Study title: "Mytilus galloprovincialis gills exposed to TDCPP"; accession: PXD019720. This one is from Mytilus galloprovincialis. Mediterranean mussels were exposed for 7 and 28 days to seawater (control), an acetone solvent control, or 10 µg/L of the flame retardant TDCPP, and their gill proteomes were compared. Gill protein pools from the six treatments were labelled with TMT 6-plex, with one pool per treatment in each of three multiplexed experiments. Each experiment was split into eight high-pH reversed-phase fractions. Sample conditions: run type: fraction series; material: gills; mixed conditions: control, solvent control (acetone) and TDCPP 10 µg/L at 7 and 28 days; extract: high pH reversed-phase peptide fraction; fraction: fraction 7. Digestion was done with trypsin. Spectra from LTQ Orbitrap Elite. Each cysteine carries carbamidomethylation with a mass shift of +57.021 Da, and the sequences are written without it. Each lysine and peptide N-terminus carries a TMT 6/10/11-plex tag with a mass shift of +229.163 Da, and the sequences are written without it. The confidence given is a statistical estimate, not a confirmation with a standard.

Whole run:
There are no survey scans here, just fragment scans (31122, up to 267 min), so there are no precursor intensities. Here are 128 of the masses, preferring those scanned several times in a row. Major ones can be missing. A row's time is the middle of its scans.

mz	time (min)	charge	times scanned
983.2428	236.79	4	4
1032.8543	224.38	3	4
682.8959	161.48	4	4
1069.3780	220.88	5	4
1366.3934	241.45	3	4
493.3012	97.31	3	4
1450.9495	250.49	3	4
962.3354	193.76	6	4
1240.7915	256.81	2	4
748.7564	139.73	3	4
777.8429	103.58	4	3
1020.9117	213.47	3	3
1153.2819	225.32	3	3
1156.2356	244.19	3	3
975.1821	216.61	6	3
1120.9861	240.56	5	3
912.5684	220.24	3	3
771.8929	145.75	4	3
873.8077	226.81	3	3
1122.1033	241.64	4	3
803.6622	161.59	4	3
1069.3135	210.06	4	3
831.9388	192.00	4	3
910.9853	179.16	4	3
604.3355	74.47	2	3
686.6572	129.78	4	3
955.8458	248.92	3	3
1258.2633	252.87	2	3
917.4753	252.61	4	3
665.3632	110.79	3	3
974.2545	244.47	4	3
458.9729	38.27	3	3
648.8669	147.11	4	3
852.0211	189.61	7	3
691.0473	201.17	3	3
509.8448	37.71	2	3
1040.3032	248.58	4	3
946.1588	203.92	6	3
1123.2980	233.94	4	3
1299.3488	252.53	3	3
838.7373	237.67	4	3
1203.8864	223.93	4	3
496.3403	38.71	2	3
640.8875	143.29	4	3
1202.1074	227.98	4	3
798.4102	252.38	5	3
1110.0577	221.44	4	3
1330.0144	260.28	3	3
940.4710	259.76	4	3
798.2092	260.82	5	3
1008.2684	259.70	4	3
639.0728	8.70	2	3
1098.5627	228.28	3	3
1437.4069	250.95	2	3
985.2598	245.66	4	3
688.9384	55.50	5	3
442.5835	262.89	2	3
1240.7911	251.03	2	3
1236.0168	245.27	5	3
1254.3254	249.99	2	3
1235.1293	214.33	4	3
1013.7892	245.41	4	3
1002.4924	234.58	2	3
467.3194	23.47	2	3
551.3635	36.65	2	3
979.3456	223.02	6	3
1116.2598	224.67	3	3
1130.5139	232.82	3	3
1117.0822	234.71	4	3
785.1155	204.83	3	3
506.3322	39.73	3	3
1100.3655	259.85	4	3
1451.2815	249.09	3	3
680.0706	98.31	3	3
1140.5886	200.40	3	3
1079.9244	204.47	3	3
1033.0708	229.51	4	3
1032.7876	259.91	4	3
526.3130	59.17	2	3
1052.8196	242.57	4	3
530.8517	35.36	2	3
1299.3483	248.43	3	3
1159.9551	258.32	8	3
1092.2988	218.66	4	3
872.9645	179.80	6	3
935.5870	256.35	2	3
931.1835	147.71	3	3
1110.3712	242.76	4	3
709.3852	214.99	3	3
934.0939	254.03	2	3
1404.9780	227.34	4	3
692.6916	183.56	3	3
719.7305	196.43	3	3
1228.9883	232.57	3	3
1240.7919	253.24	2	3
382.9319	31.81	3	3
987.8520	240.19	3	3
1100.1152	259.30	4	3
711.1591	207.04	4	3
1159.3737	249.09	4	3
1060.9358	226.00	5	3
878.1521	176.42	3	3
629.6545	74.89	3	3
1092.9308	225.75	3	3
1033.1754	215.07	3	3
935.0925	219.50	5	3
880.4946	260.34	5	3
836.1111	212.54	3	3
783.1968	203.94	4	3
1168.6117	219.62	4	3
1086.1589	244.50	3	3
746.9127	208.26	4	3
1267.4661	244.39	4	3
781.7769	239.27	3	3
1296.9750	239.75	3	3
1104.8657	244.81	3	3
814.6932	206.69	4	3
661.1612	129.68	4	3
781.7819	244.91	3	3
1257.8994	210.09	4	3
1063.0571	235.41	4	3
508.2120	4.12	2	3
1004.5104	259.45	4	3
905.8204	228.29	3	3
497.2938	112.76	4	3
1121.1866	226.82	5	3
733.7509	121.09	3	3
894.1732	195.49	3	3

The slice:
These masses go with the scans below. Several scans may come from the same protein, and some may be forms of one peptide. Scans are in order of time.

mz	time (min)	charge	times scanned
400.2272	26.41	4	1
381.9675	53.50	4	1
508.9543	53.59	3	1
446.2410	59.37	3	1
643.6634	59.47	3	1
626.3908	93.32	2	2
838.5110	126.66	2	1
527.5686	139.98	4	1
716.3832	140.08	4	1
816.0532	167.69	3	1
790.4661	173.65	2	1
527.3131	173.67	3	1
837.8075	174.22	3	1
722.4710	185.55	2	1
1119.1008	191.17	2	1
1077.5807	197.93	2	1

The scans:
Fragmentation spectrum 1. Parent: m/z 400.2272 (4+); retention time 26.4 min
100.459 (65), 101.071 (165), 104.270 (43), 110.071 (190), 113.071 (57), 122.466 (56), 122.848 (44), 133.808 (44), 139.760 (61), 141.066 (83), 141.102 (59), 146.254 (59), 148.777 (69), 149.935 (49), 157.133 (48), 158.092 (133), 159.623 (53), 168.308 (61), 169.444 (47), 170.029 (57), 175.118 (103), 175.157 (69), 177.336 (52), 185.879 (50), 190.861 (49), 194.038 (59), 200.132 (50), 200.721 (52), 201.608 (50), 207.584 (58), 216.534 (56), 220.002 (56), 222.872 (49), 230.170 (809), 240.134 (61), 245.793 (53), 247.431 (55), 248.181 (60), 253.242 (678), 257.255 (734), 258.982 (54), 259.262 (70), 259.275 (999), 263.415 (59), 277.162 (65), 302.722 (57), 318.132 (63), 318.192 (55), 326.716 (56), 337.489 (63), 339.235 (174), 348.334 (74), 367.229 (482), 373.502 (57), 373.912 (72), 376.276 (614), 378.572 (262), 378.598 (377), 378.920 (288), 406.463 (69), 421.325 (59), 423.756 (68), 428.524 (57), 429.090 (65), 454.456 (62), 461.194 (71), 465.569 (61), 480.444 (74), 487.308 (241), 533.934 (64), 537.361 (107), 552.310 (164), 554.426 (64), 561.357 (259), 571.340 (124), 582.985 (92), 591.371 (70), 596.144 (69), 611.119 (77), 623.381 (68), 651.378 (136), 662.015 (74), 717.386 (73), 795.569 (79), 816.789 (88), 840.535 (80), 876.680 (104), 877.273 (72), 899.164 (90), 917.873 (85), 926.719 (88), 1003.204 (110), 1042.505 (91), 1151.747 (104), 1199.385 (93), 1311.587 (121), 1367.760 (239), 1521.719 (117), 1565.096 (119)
Peak assignments: no ion series assigned
Best hit: unidentified

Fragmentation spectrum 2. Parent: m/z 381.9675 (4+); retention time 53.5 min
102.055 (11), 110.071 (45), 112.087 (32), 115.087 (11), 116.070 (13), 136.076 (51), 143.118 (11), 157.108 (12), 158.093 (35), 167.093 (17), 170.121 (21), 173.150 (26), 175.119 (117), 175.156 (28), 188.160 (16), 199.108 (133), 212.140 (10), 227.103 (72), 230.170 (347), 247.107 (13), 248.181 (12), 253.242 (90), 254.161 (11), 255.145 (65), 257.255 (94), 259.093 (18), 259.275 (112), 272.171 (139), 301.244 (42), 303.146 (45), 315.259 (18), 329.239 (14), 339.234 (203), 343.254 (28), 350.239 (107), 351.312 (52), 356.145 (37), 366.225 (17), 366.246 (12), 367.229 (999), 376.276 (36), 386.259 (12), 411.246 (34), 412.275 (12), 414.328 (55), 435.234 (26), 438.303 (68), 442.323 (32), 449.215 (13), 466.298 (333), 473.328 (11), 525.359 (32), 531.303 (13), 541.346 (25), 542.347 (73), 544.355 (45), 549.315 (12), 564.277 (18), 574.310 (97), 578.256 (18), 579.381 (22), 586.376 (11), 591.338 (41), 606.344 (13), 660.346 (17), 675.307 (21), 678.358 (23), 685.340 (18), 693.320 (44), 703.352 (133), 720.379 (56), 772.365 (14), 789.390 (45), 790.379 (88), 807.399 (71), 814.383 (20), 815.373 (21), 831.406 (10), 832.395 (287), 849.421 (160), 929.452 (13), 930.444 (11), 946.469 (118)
Peak assignments:
- imm E, 102.055
- imm H, 110.071
- imm R-NH3, 112.087
- imm Y, 136.076
- y1-H2O, 157.108
- y1-NH3, 158.093
- y1, 175.119
- internal PE-CO, 199.108
- internal PE, 227.103
- whole tag, 230.170
- y2-H2O, 254.161
- y2-NH3, 255.145
- internal EE, 259.093
- y2, 272.171
- a1, 339.234
- internal PEE, 356.145
- b1, 367.229
- y3-NH3, 411.246
- a2, 438.303
- internal EYR, 449.215
- b2, 466.298
- y4-NH3, 574.310
- internal EEYR, 578.256
- b3, 579.381
- y4, 591.338
- internal PEEYR, 675.307
- y5-NH3, 703.352
- y5, 720.379
- internal PEEYRP, 772.365
- y6-H2O, 831.406
- y6-NH3, 832.395
- y6, 849.421
- y7-NH3, 929.452
- y7, 946.469
Best hit: HVLPEEYRPR
Chance of being right: 99%

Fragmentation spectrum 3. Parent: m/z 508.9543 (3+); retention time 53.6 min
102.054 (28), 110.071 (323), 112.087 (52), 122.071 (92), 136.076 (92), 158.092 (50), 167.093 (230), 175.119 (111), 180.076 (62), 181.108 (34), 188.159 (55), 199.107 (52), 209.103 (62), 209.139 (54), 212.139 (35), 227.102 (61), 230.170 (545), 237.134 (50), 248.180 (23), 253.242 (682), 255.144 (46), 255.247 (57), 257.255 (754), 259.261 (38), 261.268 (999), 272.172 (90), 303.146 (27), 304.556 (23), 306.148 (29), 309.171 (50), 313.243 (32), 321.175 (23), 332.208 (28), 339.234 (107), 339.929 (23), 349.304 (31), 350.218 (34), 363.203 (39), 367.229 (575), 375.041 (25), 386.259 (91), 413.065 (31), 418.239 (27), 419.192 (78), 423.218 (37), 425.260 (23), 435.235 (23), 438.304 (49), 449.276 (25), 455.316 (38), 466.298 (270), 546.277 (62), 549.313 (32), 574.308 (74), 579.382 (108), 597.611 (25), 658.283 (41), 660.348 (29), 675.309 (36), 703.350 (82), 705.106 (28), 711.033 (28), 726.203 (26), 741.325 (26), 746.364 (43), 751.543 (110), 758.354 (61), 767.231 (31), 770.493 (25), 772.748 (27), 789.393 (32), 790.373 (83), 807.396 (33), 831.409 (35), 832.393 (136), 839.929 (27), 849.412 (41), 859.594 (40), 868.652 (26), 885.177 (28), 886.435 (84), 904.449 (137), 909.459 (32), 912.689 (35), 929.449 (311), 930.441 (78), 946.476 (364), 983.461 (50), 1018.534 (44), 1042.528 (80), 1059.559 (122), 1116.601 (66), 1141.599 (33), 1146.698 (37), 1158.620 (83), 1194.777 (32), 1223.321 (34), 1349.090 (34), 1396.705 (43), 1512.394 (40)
Same neutral mass as scan 2, at another charge and at about the same time. Shared peaks include that scan's b1, b2, b3, y1, y2 and y7.
Peak assignments:
- imm E, 102.054
- imm H, 110.071
- imm R-NH3, 112.087
- imm Y, 136.076
- y1-NH3, 158.092
- y1, 175.119
- whole tag, 230.170
- y2-NH3, 255.144
- y2, 272.172
- a1, 339.234
- b1, 367.229
- a2, 438.304
- b2, 466.298
- y4-NH3, 574.308
- b3, 579.382
- internal PEEYR, 675.309
- y5-NH3, 703.350
- y6-H2O, 831.409
- y6-NH3, 832.393
- y7-NH3, 929.449
- y7, 946.476
- y8-NH3, 1042.528
- y8, 1059.559
- y9-NH3, 1141.599
- y9, 1158.620
Best hit: HVLPEEYRPR
Chance of being right: 98%

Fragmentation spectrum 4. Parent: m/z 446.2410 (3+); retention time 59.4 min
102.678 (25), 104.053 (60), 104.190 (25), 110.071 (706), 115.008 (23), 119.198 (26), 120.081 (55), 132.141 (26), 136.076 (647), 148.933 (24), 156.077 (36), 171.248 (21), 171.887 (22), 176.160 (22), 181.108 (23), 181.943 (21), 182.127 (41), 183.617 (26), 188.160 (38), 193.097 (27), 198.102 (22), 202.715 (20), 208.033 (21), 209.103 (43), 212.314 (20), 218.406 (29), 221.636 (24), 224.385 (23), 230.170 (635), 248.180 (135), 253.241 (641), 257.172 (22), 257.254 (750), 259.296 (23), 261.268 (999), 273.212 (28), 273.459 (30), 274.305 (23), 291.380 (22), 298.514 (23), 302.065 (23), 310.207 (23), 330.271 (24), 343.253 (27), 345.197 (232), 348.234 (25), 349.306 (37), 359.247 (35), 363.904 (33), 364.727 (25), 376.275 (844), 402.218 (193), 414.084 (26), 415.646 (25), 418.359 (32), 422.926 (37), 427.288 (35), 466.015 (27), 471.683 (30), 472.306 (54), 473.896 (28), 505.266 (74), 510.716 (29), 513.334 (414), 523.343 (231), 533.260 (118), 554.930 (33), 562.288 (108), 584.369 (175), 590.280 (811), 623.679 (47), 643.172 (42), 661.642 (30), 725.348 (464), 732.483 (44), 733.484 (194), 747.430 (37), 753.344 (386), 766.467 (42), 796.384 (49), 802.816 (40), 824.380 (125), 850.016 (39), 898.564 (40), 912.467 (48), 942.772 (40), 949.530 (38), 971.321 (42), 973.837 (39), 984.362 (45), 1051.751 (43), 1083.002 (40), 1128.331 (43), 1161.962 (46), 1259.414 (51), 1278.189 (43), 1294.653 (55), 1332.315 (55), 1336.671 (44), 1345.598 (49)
Peak assignments:
- imm M, 104.053
- imm H, 110.071
- imm Y, 136.076
- internal AH-CO, 181.108
- internal AH, 209.103
- whole tag, 230.170
- y2++, 257.172
- b1, 345.197
- y1-NH3, 359.247
- y1, 376.275
- b2, 402.218
- a3, 505.266
- y2, 513.334
- b3, 533.260
- a4, 562.288
- y3, 584.369
- b4, 590.280
- a5, 725.348
- y4, 747.430
- b5, 753.344
- a6, 796.384
- b6, 824.380
Best hit: N[Deamidated]GMGYAHK
Chance of being right: 99%

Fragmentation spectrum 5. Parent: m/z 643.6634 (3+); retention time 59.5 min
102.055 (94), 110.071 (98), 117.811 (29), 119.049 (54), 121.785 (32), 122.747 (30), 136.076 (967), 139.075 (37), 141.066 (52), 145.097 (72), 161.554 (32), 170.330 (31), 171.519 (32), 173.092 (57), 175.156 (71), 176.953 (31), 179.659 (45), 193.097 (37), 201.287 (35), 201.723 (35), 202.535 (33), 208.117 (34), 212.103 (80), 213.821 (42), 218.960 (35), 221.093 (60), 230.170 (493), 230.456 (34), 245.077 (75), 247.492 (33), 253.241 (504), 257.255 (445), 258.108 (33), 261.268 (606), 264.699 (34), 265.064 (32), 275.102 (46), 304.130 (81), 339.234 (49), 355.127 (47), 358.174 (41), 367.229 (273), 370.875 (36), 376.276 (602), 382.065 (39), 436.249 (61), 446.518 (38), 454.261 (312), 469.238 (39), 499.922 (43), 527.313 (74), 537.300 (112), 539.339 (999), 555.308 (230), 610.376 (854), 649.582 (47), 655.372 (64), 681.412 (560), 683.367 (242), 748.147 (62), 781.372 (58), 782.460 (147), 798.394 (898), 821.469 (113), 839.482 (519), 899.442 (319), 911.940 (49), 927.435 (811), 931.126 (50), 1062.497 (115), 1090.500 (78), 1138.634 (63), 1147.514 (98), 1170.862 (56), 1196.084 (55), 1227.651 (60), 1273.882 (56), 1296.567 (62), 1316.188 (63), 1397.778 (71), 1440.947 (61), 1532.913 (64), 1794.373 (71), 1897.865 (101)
Peak assignments:
- imm E, 102.055
- imm H, 110.071
- imm Y, 136.076
- internal TA-CO, 145.097
- internal TA, 173.092
- internal YG-CO, 193.097
- internal YG, 221.093
- whole tag, 230.170
- internal DE, 245.077
- a1, 339.234
- b1, 367.229
- y1, 376.276
- b2-H2O, 436.249
- b2, 454.261
- a3, 527.313
- b3-H2O, 537.300
- y2, 539.339
- b3, 555.308
- y3, 610.376
- a4, 655.372
- y4, 681.412
- b4, 683.367
- b5-NH3, 781.372
- y5, 782.460
- b5, 798.394
- y6-H2O, 821.469
- y6, 839.482
- a6, 899.442
- b6, 927.435
- b7, 1090.500
- b8, 1147.514
Best hit: HSTQDEYGTAAYK
Chance of being right: 99%

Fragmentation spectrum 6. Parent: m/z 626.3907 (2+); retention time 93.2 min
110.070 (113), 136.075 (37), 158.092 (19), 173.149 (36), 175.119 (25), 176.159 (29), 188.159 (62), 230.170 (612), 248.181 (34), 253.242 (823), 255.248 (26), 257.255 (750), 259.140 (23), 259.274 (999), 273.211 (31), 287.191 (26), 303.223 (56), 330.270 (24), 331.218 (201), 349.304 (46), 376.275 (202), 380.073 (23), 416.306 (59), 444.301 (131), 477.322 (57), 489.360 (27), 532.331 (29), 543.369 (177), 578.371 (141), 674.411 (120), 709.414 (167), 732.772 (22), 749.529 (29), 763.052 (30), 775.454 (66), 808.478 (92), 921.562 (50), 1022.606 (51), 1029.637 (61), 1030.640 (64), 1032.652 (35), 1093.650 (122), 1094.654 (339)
Peak assignments:
- whole tag, 230.170
- a1, 303.223
- b1, 331.218
- y1, 376.275
- a2, 416.306
- b2, 444.301
- y2, 477.322
- b3, 543.369
- y3, 578.371
- b4, 674.411
- y4, 709.414
- b5, 775.454
- y5, 808.478
- y6, 921.562
Best hit: TIVMTTK
Chance of being right: 99%

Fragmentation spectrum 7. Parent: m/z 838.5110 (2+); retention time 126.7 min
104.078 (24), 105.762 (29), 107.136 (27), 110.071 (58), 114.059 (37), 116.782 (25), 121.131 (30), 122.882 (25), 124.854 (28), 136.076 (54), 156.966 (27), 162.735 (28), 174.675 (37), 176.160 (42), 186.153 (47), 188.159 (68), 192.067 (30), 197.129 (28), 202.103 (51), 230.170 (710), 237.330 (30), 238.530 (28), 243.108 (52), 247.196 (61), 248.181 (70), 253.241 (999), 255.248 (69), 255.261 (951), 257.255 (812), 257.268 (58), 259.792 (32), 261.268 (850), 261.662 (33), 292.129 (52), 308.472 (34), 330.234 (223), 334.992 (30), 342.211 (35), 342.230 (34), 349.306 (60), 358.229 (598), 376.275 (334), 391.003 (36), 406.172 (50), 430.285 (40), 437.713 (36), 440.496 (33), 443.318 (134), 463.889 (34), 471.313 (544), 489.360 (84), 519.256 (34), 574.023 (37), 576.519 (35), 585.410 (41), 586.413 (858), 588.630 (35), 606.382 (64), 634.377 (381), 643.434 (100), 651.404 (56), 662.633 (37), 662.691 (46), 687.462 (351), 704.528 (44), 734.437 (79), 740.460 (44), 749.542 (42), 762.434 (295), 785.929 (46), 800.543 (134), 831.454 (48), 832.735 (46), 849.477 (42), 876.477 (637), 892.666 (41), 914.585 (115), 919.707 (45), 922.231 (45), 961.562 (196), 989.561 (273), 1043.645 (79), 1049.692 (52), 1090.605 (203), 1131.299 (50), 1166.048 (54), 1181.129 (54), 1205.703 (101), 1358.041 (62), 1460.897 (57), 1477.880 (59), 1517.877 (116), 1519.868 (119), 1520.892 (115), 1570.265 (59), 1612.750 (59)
Peak assignments:
- imm Y, 136.076
- whole tag, 230.170
- internal QN, 243.108
- internal YQ, 292.129
- a1, 330.234
- b1, 358.229
- y1, 376.275
- internal YQN, 406.172
- a2, 443.318
- b2, 471.313
- y2, 489.360
- internal IYQN, 519.256
- y3, 586.413
- a3, 606.382
- b3, 634.377
- y4, 687.462
- a4, 734.437
- b4, 762.434
- y5, 800.543
- b5, 876.477
- y6, 914.585
- a6, 961.562
- b6, 989.561
- b7, 1090.605
- y8, 1205.703
Best hit: QIYQNITPLK
Chance of being right: 99%

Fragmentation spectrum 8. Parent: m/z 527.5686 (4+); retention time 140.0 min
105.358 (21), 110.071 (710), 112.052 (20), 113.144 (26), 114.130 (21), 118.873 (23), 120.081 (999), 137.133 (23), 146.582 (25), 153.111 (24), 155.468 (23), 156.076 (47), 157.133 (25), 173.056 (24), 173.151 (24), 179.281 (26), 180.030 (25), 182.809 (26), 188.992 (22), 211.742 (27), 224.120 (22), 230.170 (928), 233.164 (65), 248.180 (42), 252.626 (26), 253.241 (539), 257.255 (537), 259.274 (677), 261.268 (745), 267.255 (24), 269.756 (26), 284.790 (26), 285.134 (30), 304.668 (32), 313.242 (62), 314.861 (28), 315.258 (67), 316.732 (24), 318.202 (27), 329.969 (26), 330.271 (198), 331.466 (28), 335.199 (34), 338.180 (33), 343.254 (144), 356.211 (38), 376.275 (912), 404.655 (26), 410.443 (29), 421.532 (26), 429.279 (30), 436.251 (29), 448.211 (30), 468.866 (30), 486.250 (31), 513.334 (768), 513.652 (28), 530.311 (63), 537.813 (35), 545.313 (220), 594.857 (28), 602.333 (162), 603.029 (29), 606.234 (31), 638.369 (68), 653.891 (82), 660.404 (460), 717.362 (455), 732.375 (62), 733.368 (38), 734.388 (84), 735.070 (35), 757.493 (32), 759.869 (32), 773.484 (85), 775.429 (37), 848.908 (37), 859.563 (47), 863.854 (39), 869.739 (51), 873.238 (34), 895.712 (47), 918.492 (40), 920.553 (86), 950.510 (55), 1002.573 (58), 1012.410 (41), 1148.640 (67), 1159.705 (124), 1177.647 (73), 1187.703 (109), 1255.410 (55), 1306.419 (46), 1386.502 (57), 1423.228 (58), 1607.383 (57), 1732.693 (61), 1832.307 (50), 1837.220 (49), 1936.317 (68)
Peak assignments:
- imm H, 110.071
- imm F, 120.081
- internal DG, 173.056
- whole tag, 230.170
- internal FH, 285.134
- a1, 315.258
- b1, 343.254
- y1, 376.275
- y2, 513.334
- internal GDK, 530.311
- b6++, 537.813
- b3, 545.313
- b4, 602.333
- y3, 660.404
- b5, 717.362
- y4, 773.484
- y5, 920.553
- a7, 1159.705
- b7, 1187.703
Best hit: ISDGDKLFLFHK
Chance of being right: 99%

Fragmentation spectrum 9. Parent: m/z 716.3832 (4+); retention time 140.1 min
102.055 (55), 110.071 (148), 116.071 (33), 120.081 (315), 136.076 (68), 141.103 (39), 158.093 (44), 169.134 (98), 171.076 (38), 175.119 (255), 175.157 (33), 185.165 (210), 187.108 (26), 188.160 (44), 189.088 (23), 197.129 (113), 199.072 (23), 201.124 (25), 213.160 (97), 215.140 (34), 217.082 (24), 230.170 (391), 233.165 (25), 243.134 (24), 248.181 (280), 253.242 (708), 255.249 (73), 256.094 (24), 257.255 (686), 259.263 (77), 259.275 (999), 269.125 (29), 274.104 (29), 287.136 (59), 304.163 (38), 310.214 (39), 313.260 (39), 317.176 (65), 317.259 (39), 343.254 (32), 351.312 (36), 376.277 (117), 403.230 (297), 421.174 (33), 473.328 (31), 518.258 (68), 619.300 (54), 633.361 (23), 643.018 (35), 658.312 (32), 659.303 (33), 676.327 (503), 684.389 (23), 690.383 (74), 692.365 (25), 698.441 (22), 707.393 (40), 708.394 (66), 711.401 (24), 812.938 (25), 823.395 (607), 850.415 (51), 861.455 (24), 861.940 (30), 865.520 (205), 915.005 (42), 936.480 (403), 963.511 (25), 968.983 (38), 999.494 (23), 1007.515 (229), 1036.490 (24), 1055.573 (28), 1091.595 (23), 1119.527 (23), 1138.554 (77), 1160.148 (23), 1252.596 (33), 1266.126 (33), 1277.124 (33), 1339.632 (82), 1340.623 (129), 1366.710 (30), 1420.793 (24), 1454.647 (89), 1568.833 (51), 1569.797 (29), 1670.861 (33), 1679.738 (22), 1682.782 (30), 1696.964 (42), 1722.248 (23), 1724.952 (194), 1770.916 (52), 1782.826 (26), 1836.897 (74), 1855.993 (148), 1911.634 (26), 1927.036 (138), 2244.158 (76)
Peak assignments:
- imm E, 102.055
- imm F, 120.081
- imm Y, 136.076
- y1-NH3, 158.093
- y1, 175.119
- whole tag, 230.170
- internal GTD-H2O, 256.094
- internal GTD, 274.104
- y2-NH3, 287.136
- y2, 304.163
- y3, 403.230
- internal FGTD, 421.174
- y4, 518.258
- y5, 619.300
- b10+++, 643.018
- y6-H2O, 658.312
- y6-NH3, 659.303
- y6, 676.327
- y7, 823.395
- b3, 865.520
- y8, 936.480
- y15++, 999.494
- y9, 1007.515
- y10, 1138.554
- y11, 1252.596
- y12, 1339.632
- y13, 1454.647
- a8, 1696.964
- b8, 1724.952
- b9, 1855.993
- b10, 1927.036
Best hit: KYDWKDSNMALFGTDVER
Chance of being right: 99%

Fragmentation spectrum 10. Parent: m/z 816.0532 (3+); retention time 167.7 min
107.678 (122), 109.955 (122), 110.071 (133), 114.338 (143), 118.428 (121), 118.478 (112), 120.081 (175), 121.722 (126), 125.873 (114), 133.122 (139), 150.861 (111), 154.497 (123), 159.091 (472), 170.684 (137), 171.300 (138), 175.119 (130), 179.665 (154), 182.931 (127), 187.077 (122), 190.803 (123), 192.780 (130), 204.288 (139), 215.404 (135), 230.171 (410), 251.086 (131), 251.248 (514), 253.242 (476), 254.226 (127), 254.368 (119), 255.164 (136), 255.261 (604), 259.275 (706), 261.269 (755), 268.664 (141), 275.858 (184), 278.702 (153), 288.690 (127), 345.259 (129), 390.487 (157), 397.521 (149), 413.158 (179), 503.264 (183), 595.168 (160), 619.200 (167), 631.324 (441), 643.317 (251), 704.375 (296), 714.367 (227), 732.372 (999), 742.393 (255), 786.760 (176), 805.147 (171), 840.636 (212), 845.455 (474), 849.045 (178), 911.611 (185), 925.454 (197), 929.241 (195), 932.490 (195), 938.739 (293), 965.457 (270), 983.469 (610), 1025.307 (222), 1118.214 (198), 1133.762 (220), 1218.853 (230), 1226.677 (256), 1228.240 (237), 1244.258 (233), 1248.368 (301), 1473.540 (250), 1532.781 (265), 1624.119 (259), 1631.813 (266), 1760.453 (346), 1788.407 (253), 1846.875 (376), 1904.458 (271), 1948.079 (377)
Peak assignments:
- imm F, 120.081
- imm W, 159.091
- y1, 175.119
- whole tag, 230.171
- b3, 503.264
- b4, 631.324
- y5, 643.317
- a5, 704.375
- b5-H2O, 714.367
- b5, 732.372
- b6, 845.455
- b7, 932.490
- y8-H2O, 965.457
- y8, 983.469
Best hit: GSEQTISACWNPGWGTFYR
Chance of being right: 90%

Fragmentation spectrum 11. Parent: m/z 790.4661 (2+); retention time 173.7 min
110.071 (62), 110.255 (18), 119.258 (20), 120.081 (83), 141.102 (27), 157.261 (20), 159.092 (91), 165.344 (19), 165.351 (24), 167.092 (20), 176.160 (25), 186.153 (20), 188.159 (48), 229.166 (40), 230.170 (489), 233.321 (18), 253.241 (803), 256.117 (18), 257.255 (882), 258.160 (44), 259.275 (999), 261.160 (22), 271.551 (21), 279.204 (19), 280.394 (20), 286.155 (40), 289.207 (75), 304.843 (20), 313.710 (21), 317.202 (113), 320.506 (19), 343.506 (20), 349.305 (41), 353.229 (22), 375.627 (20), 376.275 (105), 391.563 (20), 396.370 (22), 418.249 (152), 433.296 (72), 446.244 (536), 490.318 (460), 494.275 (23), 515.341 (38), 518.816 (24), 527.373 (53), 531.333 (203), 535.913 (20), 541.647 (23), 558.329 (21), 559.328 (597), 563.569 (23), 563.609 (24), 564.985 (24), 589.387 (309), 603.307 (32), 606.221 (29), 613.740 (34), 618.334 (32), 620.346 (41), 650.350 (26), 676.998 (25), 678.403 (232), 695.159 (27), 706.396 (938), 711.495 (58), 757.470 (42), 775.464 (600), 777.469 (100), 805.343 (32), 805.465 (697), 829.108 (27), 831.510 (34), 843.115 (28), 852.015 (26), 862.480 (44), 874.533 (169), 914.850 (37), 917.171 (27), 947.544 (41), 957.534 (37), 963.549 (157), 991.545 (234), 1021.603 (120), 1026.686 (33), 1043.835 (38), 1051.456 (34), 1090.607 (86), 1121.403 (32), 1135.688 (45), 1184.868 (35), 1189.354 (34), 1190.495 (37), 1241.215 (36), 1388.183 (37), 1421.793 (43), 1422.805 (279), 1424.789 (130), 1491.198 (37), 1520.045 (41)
Peak assignments:
- imm F, 120.081
- imm W, 159.092
- whole tag, 230.170
- internal VW-CO, 258.160
- internal LF, 261.160
- internal VW, 286.155
- a1, 289.207
- b1, 317.202
- y1, 376.275
- a2, 418.249
- y2, 433.296
- b2, 446.244
- y3, 490.318
- a3, 531.333
- b3, 559.328
- y4, 589.387
- a4, 678.403
- b4, 706.396
- y5, 775.464
- a5, 777.469
- b5, 805.465
- y6, 874.533
- a6, 963.549
- b6, 991.545
- y7, 1021.603
- b7, 1090.607
Best hit: SELFVWVGGK
Chance of being right: 99%

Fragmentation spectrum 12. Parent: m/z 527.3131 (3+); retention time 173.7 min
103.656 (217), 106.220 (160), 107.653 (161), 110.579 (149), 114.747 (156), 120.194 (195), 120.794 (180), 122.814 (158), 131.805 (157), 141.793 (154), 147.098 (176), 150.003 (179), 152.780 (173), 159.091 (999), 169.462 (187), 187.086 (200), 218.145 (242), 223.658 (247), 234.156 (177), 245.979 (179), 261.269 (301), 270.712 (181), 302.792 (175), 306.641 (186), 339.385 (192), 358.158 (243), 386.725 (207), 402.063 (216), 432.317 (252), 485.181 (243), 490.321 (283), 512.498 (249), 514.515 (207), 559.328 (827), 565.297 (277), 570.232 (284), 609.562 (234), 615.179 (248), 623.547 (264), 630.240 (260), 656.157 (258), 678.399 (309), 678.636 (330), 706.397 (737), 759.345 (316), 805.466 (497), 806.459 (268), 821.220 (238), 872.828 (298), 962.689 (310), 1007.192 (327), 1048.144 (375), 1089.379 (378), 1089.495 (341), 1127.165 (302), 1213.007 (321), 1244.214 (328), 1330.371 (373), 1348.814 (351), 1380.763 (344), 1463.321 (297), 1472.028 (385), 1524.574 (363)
The same neutral mass as scan 11, in a different charge state and at about the same time. Shared peaks include scan 11's b3, b4, b5 and y3.
Peak assignments:
- imm W, 159.091
- y3, 490.321
- b3, 559.328
- a4, 678.399
- b4, 706.397
- b5, 805.466
Best hit: SELFVWVGGK
Chance of being right: 90%

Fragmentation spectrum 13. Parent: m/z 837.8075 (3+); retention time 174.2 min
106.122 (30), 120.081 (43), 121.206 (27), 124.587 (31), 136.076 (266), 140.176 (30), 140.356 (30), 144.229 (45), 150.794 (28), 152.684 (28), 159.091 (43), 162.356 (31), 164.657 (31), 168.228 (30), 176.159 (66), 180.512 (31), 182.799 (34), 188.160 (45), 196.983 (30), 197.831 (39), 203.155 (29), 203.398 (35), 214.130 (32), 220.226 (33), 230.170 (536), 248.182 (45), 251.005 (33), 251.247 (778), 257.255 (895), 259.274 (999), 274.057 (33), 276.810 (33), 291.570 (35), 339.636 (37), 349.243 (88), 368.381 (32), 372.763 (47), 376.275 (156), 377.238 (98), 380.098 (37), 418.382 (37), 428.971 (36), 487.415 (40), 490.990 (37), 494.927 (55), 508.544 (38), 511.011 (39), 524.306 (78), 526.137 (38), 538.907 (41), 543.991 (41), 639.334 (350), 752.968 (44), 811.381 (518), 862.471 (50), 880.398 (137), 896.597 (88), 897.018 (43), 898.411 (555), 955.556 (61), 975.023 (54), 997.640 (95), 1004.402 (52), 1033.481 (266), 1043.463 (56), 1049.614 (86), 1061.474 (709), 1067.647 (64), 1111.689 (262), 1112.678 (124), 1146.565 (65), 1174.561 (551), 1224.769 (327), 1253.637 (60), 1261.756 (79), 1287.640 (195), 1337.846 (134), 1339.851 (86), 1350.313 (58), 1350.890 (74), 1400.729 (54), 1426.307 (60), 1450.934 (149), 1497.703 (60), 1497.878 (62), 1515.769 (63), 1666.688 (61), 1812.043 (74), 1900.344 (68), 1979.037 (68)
Peak assignments:
- imm F, 120.081
- imm Y, 136.076
- whole tag, 230.170
- a1, 349.243
- y1, 376.275
- b1, 377.238
- b2, 524.306
- b3, 639.334
- b5, 811.381
- b6-H2O, 880.398
- y3, 896.597
- b6, 898.411
- y4, 997.640
- a7, 1033.481
- b7-H2O, 1043.463
- b7, 1061.474
- y5, 1111.689
- a8, 1146.565
- b8, 1174.561
- y6, 1224.769
- b9, 1287.640
- y7, 1337.846
- b10, 1400.729
- y8, 1450.934
Best hit: FFDGDSYIILNTYKK
Chance of being right: 99%

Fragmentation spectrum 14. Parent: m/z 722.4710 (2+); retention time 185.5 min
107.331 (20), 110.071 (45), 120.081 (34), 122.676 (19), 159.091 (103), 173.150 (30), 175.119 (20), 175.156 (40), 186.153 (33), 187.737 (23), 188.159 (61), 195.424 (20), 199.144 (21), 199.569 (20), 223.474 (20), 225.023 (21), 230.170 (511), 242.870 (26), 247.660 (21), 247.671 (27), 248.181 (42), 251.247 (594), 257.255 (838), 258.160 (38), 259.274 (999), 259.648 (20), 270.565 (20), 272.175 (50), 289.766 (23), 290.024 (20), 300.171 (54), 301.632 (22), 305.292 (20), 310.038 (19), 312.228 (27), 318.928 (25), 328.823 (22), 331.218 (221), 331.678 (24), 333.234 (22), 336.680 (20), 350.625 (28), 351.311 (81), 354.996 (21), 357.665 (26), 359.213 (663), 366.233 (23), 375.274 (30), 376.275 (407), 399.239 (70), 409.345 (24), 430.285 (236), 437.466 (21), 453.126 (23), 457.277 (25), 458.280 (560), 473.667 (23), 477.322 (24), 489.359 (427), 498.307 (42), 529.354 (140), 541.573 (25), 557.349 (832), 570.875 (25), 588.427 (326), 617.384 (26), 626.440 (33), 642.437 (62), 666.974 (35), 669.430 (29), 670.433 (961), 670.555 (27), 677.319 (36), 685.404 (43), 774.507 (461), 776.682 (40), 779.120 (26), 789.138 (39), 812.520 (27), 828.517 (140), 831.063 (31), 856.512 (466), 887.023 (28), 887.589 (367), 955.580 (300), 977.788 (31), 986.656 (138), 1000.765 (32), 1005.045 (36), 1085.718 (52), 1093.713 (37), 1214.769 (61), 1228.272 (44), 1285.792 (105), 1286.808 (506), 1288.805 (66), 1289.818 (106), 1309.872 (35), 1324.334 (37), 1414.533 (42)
Peak assignments:
- imm W, 159.091
- internal VV, 199.144
- whole tag, 230.170
- internal LW-CO, 272.175
- internal LW, 300.171
- internal VVL, 312.228
- a1, 331.218
- b1, 359.213
- y1, 376.275
- internal VLW, 399.239
- a2, 430.285
- b2, 458.280
- y2, 489.359
- internal VVLW, 498.307
- a3, 529.354
- b3, 557.349
- y3, 588.427
- a4, 642.437
- b4, 670.433
- y4, 774.507
- a5, 828.517
- b5, 856.512
- y5, 887.589
- b6, 955.580
- y6, 986.656
- y7, 1085.718
Best hit: EVVLWVLK
Chance of being right: 99%

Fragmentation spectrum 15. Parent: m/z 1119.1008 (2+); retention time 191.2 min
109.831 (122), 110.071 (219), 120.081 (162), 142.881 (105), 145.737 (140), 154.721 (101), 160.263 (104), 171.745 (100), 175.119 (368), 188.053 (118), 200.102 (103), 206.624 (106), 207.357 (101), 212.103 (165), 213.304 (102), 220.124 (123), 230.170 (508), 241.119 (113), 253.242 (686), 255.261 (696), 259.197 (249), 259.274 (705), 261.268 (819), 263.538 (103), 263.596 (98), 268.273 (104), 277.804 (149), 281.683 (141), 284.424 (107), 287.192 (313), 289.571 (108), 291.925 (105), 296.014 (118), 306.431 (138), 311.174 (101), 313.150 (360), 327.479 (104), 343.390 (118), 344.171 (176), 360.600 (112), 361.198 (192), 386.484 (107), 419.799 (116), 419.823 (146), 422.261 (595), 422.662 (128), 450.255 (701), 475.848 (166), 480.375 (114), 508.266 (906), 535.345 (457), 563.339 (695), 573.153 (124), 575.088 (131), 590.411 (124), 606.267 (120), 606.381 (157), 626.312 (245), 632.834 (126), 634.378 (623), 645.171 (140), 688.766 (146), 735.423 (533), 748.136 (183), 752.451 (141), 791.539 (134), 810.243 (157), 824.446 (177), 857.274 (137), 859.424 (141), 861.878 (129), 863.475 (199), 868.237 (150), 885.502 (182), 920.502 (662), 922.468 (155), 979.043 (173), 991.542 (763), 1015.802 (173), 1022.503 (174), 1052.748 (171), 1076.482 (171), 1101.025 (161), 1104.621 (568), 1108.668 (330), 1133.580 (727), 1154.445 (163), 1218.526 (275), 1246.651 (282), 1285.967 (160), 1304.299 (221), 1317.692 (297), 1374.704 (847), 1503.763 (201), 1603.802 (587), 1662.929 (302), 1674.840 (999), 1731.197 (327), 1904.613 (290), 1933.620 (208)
Peak assignments:
- imm F, 120.081
- y1, 175.119
- internal PN, 212.103
- whole tag, 230.170
- a1, 259.197
- b1, 287.192
- internal PNT, 313.150
- y2-NH3, 344.171
- y2, 361.198
- a2, 422.261
- b2, 450.255
- y3, 508.266
- a3, 535.345
- b3, 563.339
- y4-NH3, 606.267
- a4, 606.381
- internal PNTVVD, 626.312
- b4, 634.378
- b5, 735.423
- b6, 863.475
- b7, 920.502
- y7, 922.468
- b8, 991.542
- b9, 1104.621
- y9, 1133.580
- y10, 1246.651
- y11, 1317.692
- y12, 1374.704
- y14, 1603.802
- y15, 1674.840
Best hit: GYIATQGALPNTVVDFWR
Chance of being right: 99%

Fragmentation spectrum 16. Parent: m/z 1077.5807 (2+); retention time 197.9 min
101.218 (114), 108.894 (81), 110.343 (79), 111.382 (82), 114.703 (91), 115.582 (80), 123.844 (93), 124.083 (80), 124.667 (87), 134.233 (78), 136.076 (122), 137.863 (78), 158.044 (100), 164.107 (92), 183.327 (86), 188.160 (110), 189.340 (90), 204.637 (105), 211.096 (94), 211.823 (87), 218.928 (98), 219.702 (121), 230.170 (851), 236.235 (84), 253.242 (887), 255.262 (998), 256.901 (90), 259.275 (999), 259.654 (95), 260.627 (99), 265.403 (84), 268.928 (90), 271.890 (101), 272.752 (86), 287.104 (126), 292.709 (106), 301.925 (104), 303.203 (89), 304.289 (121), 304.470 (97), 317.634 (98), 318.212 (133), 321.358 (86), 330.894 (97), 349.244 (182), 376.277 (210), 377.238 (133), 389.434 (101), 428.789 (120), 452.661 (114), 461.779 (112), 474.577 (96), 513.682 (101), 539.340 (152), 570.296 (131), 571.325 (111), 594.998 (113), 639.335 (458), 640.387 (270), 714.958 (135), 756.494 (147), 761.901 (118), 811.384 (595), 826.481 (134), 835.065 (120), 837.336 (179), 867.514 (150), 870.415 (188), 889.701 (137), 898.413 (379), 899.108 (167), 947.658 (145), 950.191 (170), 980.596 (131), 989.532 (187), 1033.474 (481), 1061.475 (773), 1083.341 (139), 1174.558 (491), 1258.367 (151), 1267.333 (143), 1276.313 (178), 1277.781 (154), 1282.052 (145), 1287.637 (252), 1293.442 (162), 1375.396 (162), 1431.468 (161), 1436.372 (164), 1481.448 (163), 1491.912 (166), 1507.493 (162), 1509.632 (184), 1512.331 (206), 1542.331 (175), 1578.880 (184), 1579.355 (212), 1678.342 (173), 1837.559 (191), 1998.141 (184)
Against scan 13, this peptide measures about 357.25 Da lighter. Shared peaks include that scan's b1, b3, b5, b6, b7, b8, b9 and y1. Moved by the same mass: that scan's y3 to 539.340 (y2 here), y4 to 640.387 (y3 here), y6 to 867.514 (y5 here), y7 to 980.596 (y6 here).
Peak assignments:
- imm Y, 136.076
- whole tag, 230.170
- a1, 349.244
- y1, 376.277
- b1, 377.238
- y2, 539.340
- b3, 639.335
- y3, 640.387
- b5, 811.384
- y5, 867.514
- a6, 870.415
- b6, 898.413
- y6, 980.596
- b7, 1061.475
- b8, 1174.558
- b9, 1287.637
Best hit: FFDGDSYIILNTYK
Chance of being right: 99%

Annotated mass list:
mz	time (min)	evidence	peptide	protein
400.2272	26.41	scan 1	not assigned	-
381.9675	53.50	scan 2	HVLPEEYRPR	Actin-modulator (A0A8B6HGI4)
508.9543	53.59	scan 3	HVLPEEYRPR	Actin-modulator (A0A8B6HGI4)
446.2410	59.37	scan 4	N[Deamidated]GMGYAHK	Actin-modulator (A0A8B6HGI4)
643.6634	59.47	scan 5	HSTQDEYGTAAYK	Actin-modulator (A0A8B6HGI4)
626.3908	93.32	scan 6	TIVMTTK	protein-tyrosine-phosphatase (A0A8B6CWI5)
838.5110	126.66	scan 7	QIYQNITPLK	protein-tyrosine-phosphatase (A0A8B6CWI5)
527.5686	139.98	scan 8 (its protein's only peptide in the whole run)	ISDGDKLFLFHK	Ubiquitin-like domain-containing protein (A0A8B6BF37) (rests on one peptide)
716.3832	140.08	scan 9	KYDWKDSNMALFGTDVER	Actin-modulator (A0A8B6HGI4)
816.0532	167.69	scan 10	GSEQTISACWNPGWGTFYR	protein-lysine 6-oxidase (A0A8B6BYT0)
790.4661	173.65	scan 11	SELFVWVGGK	Actin-modulator (A0A8B6HGI4)
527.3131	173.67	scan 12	SELFVWVGGK	Actin-modulator (A0A8B6HGI4)
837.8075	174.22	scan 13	FFDGDSYIILNTYKK	Actin-modulator (A0A8B6HGI4)
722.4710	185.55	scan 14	EVVLWVLK	protein-lysine 6-oxidase (A0A8B6BYT0)
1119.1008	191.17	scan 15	GYIATQGALPNTVVDFWR	protein-tyrosine-phosphatase (A0A8B6CWI5)
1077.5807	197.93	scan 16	FFDGDSYIILNTYK	Actin-modulator (A0A8B6HGI4)

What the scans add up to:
- Scans 2, 3, 4, 5, 9, 11, 12, 13 and 16: 7 peptides of Actin-modulator (MGAL_10B082711, A0A8B6HGI4). These scans cover residues 9-26, 69-83, 101-113, 159-168, 313-322 and 330-337 of its 367 residues.
- Scans 6, 7 and 15: 3 peptides of protein-tyrosine-phosphatase (MGAL_10B073962, A0A8B6CWI5). These scans cover residues 235-252, 261-267 and 506-515 of its 519 residues.
- Scans 10 and 14: 2 peptides of protein-lysine 6-oxidase (MGAL_10B037768, A0A8B6BYT0). These scans cover residues 97-115 and 465-472 of its 903 residues.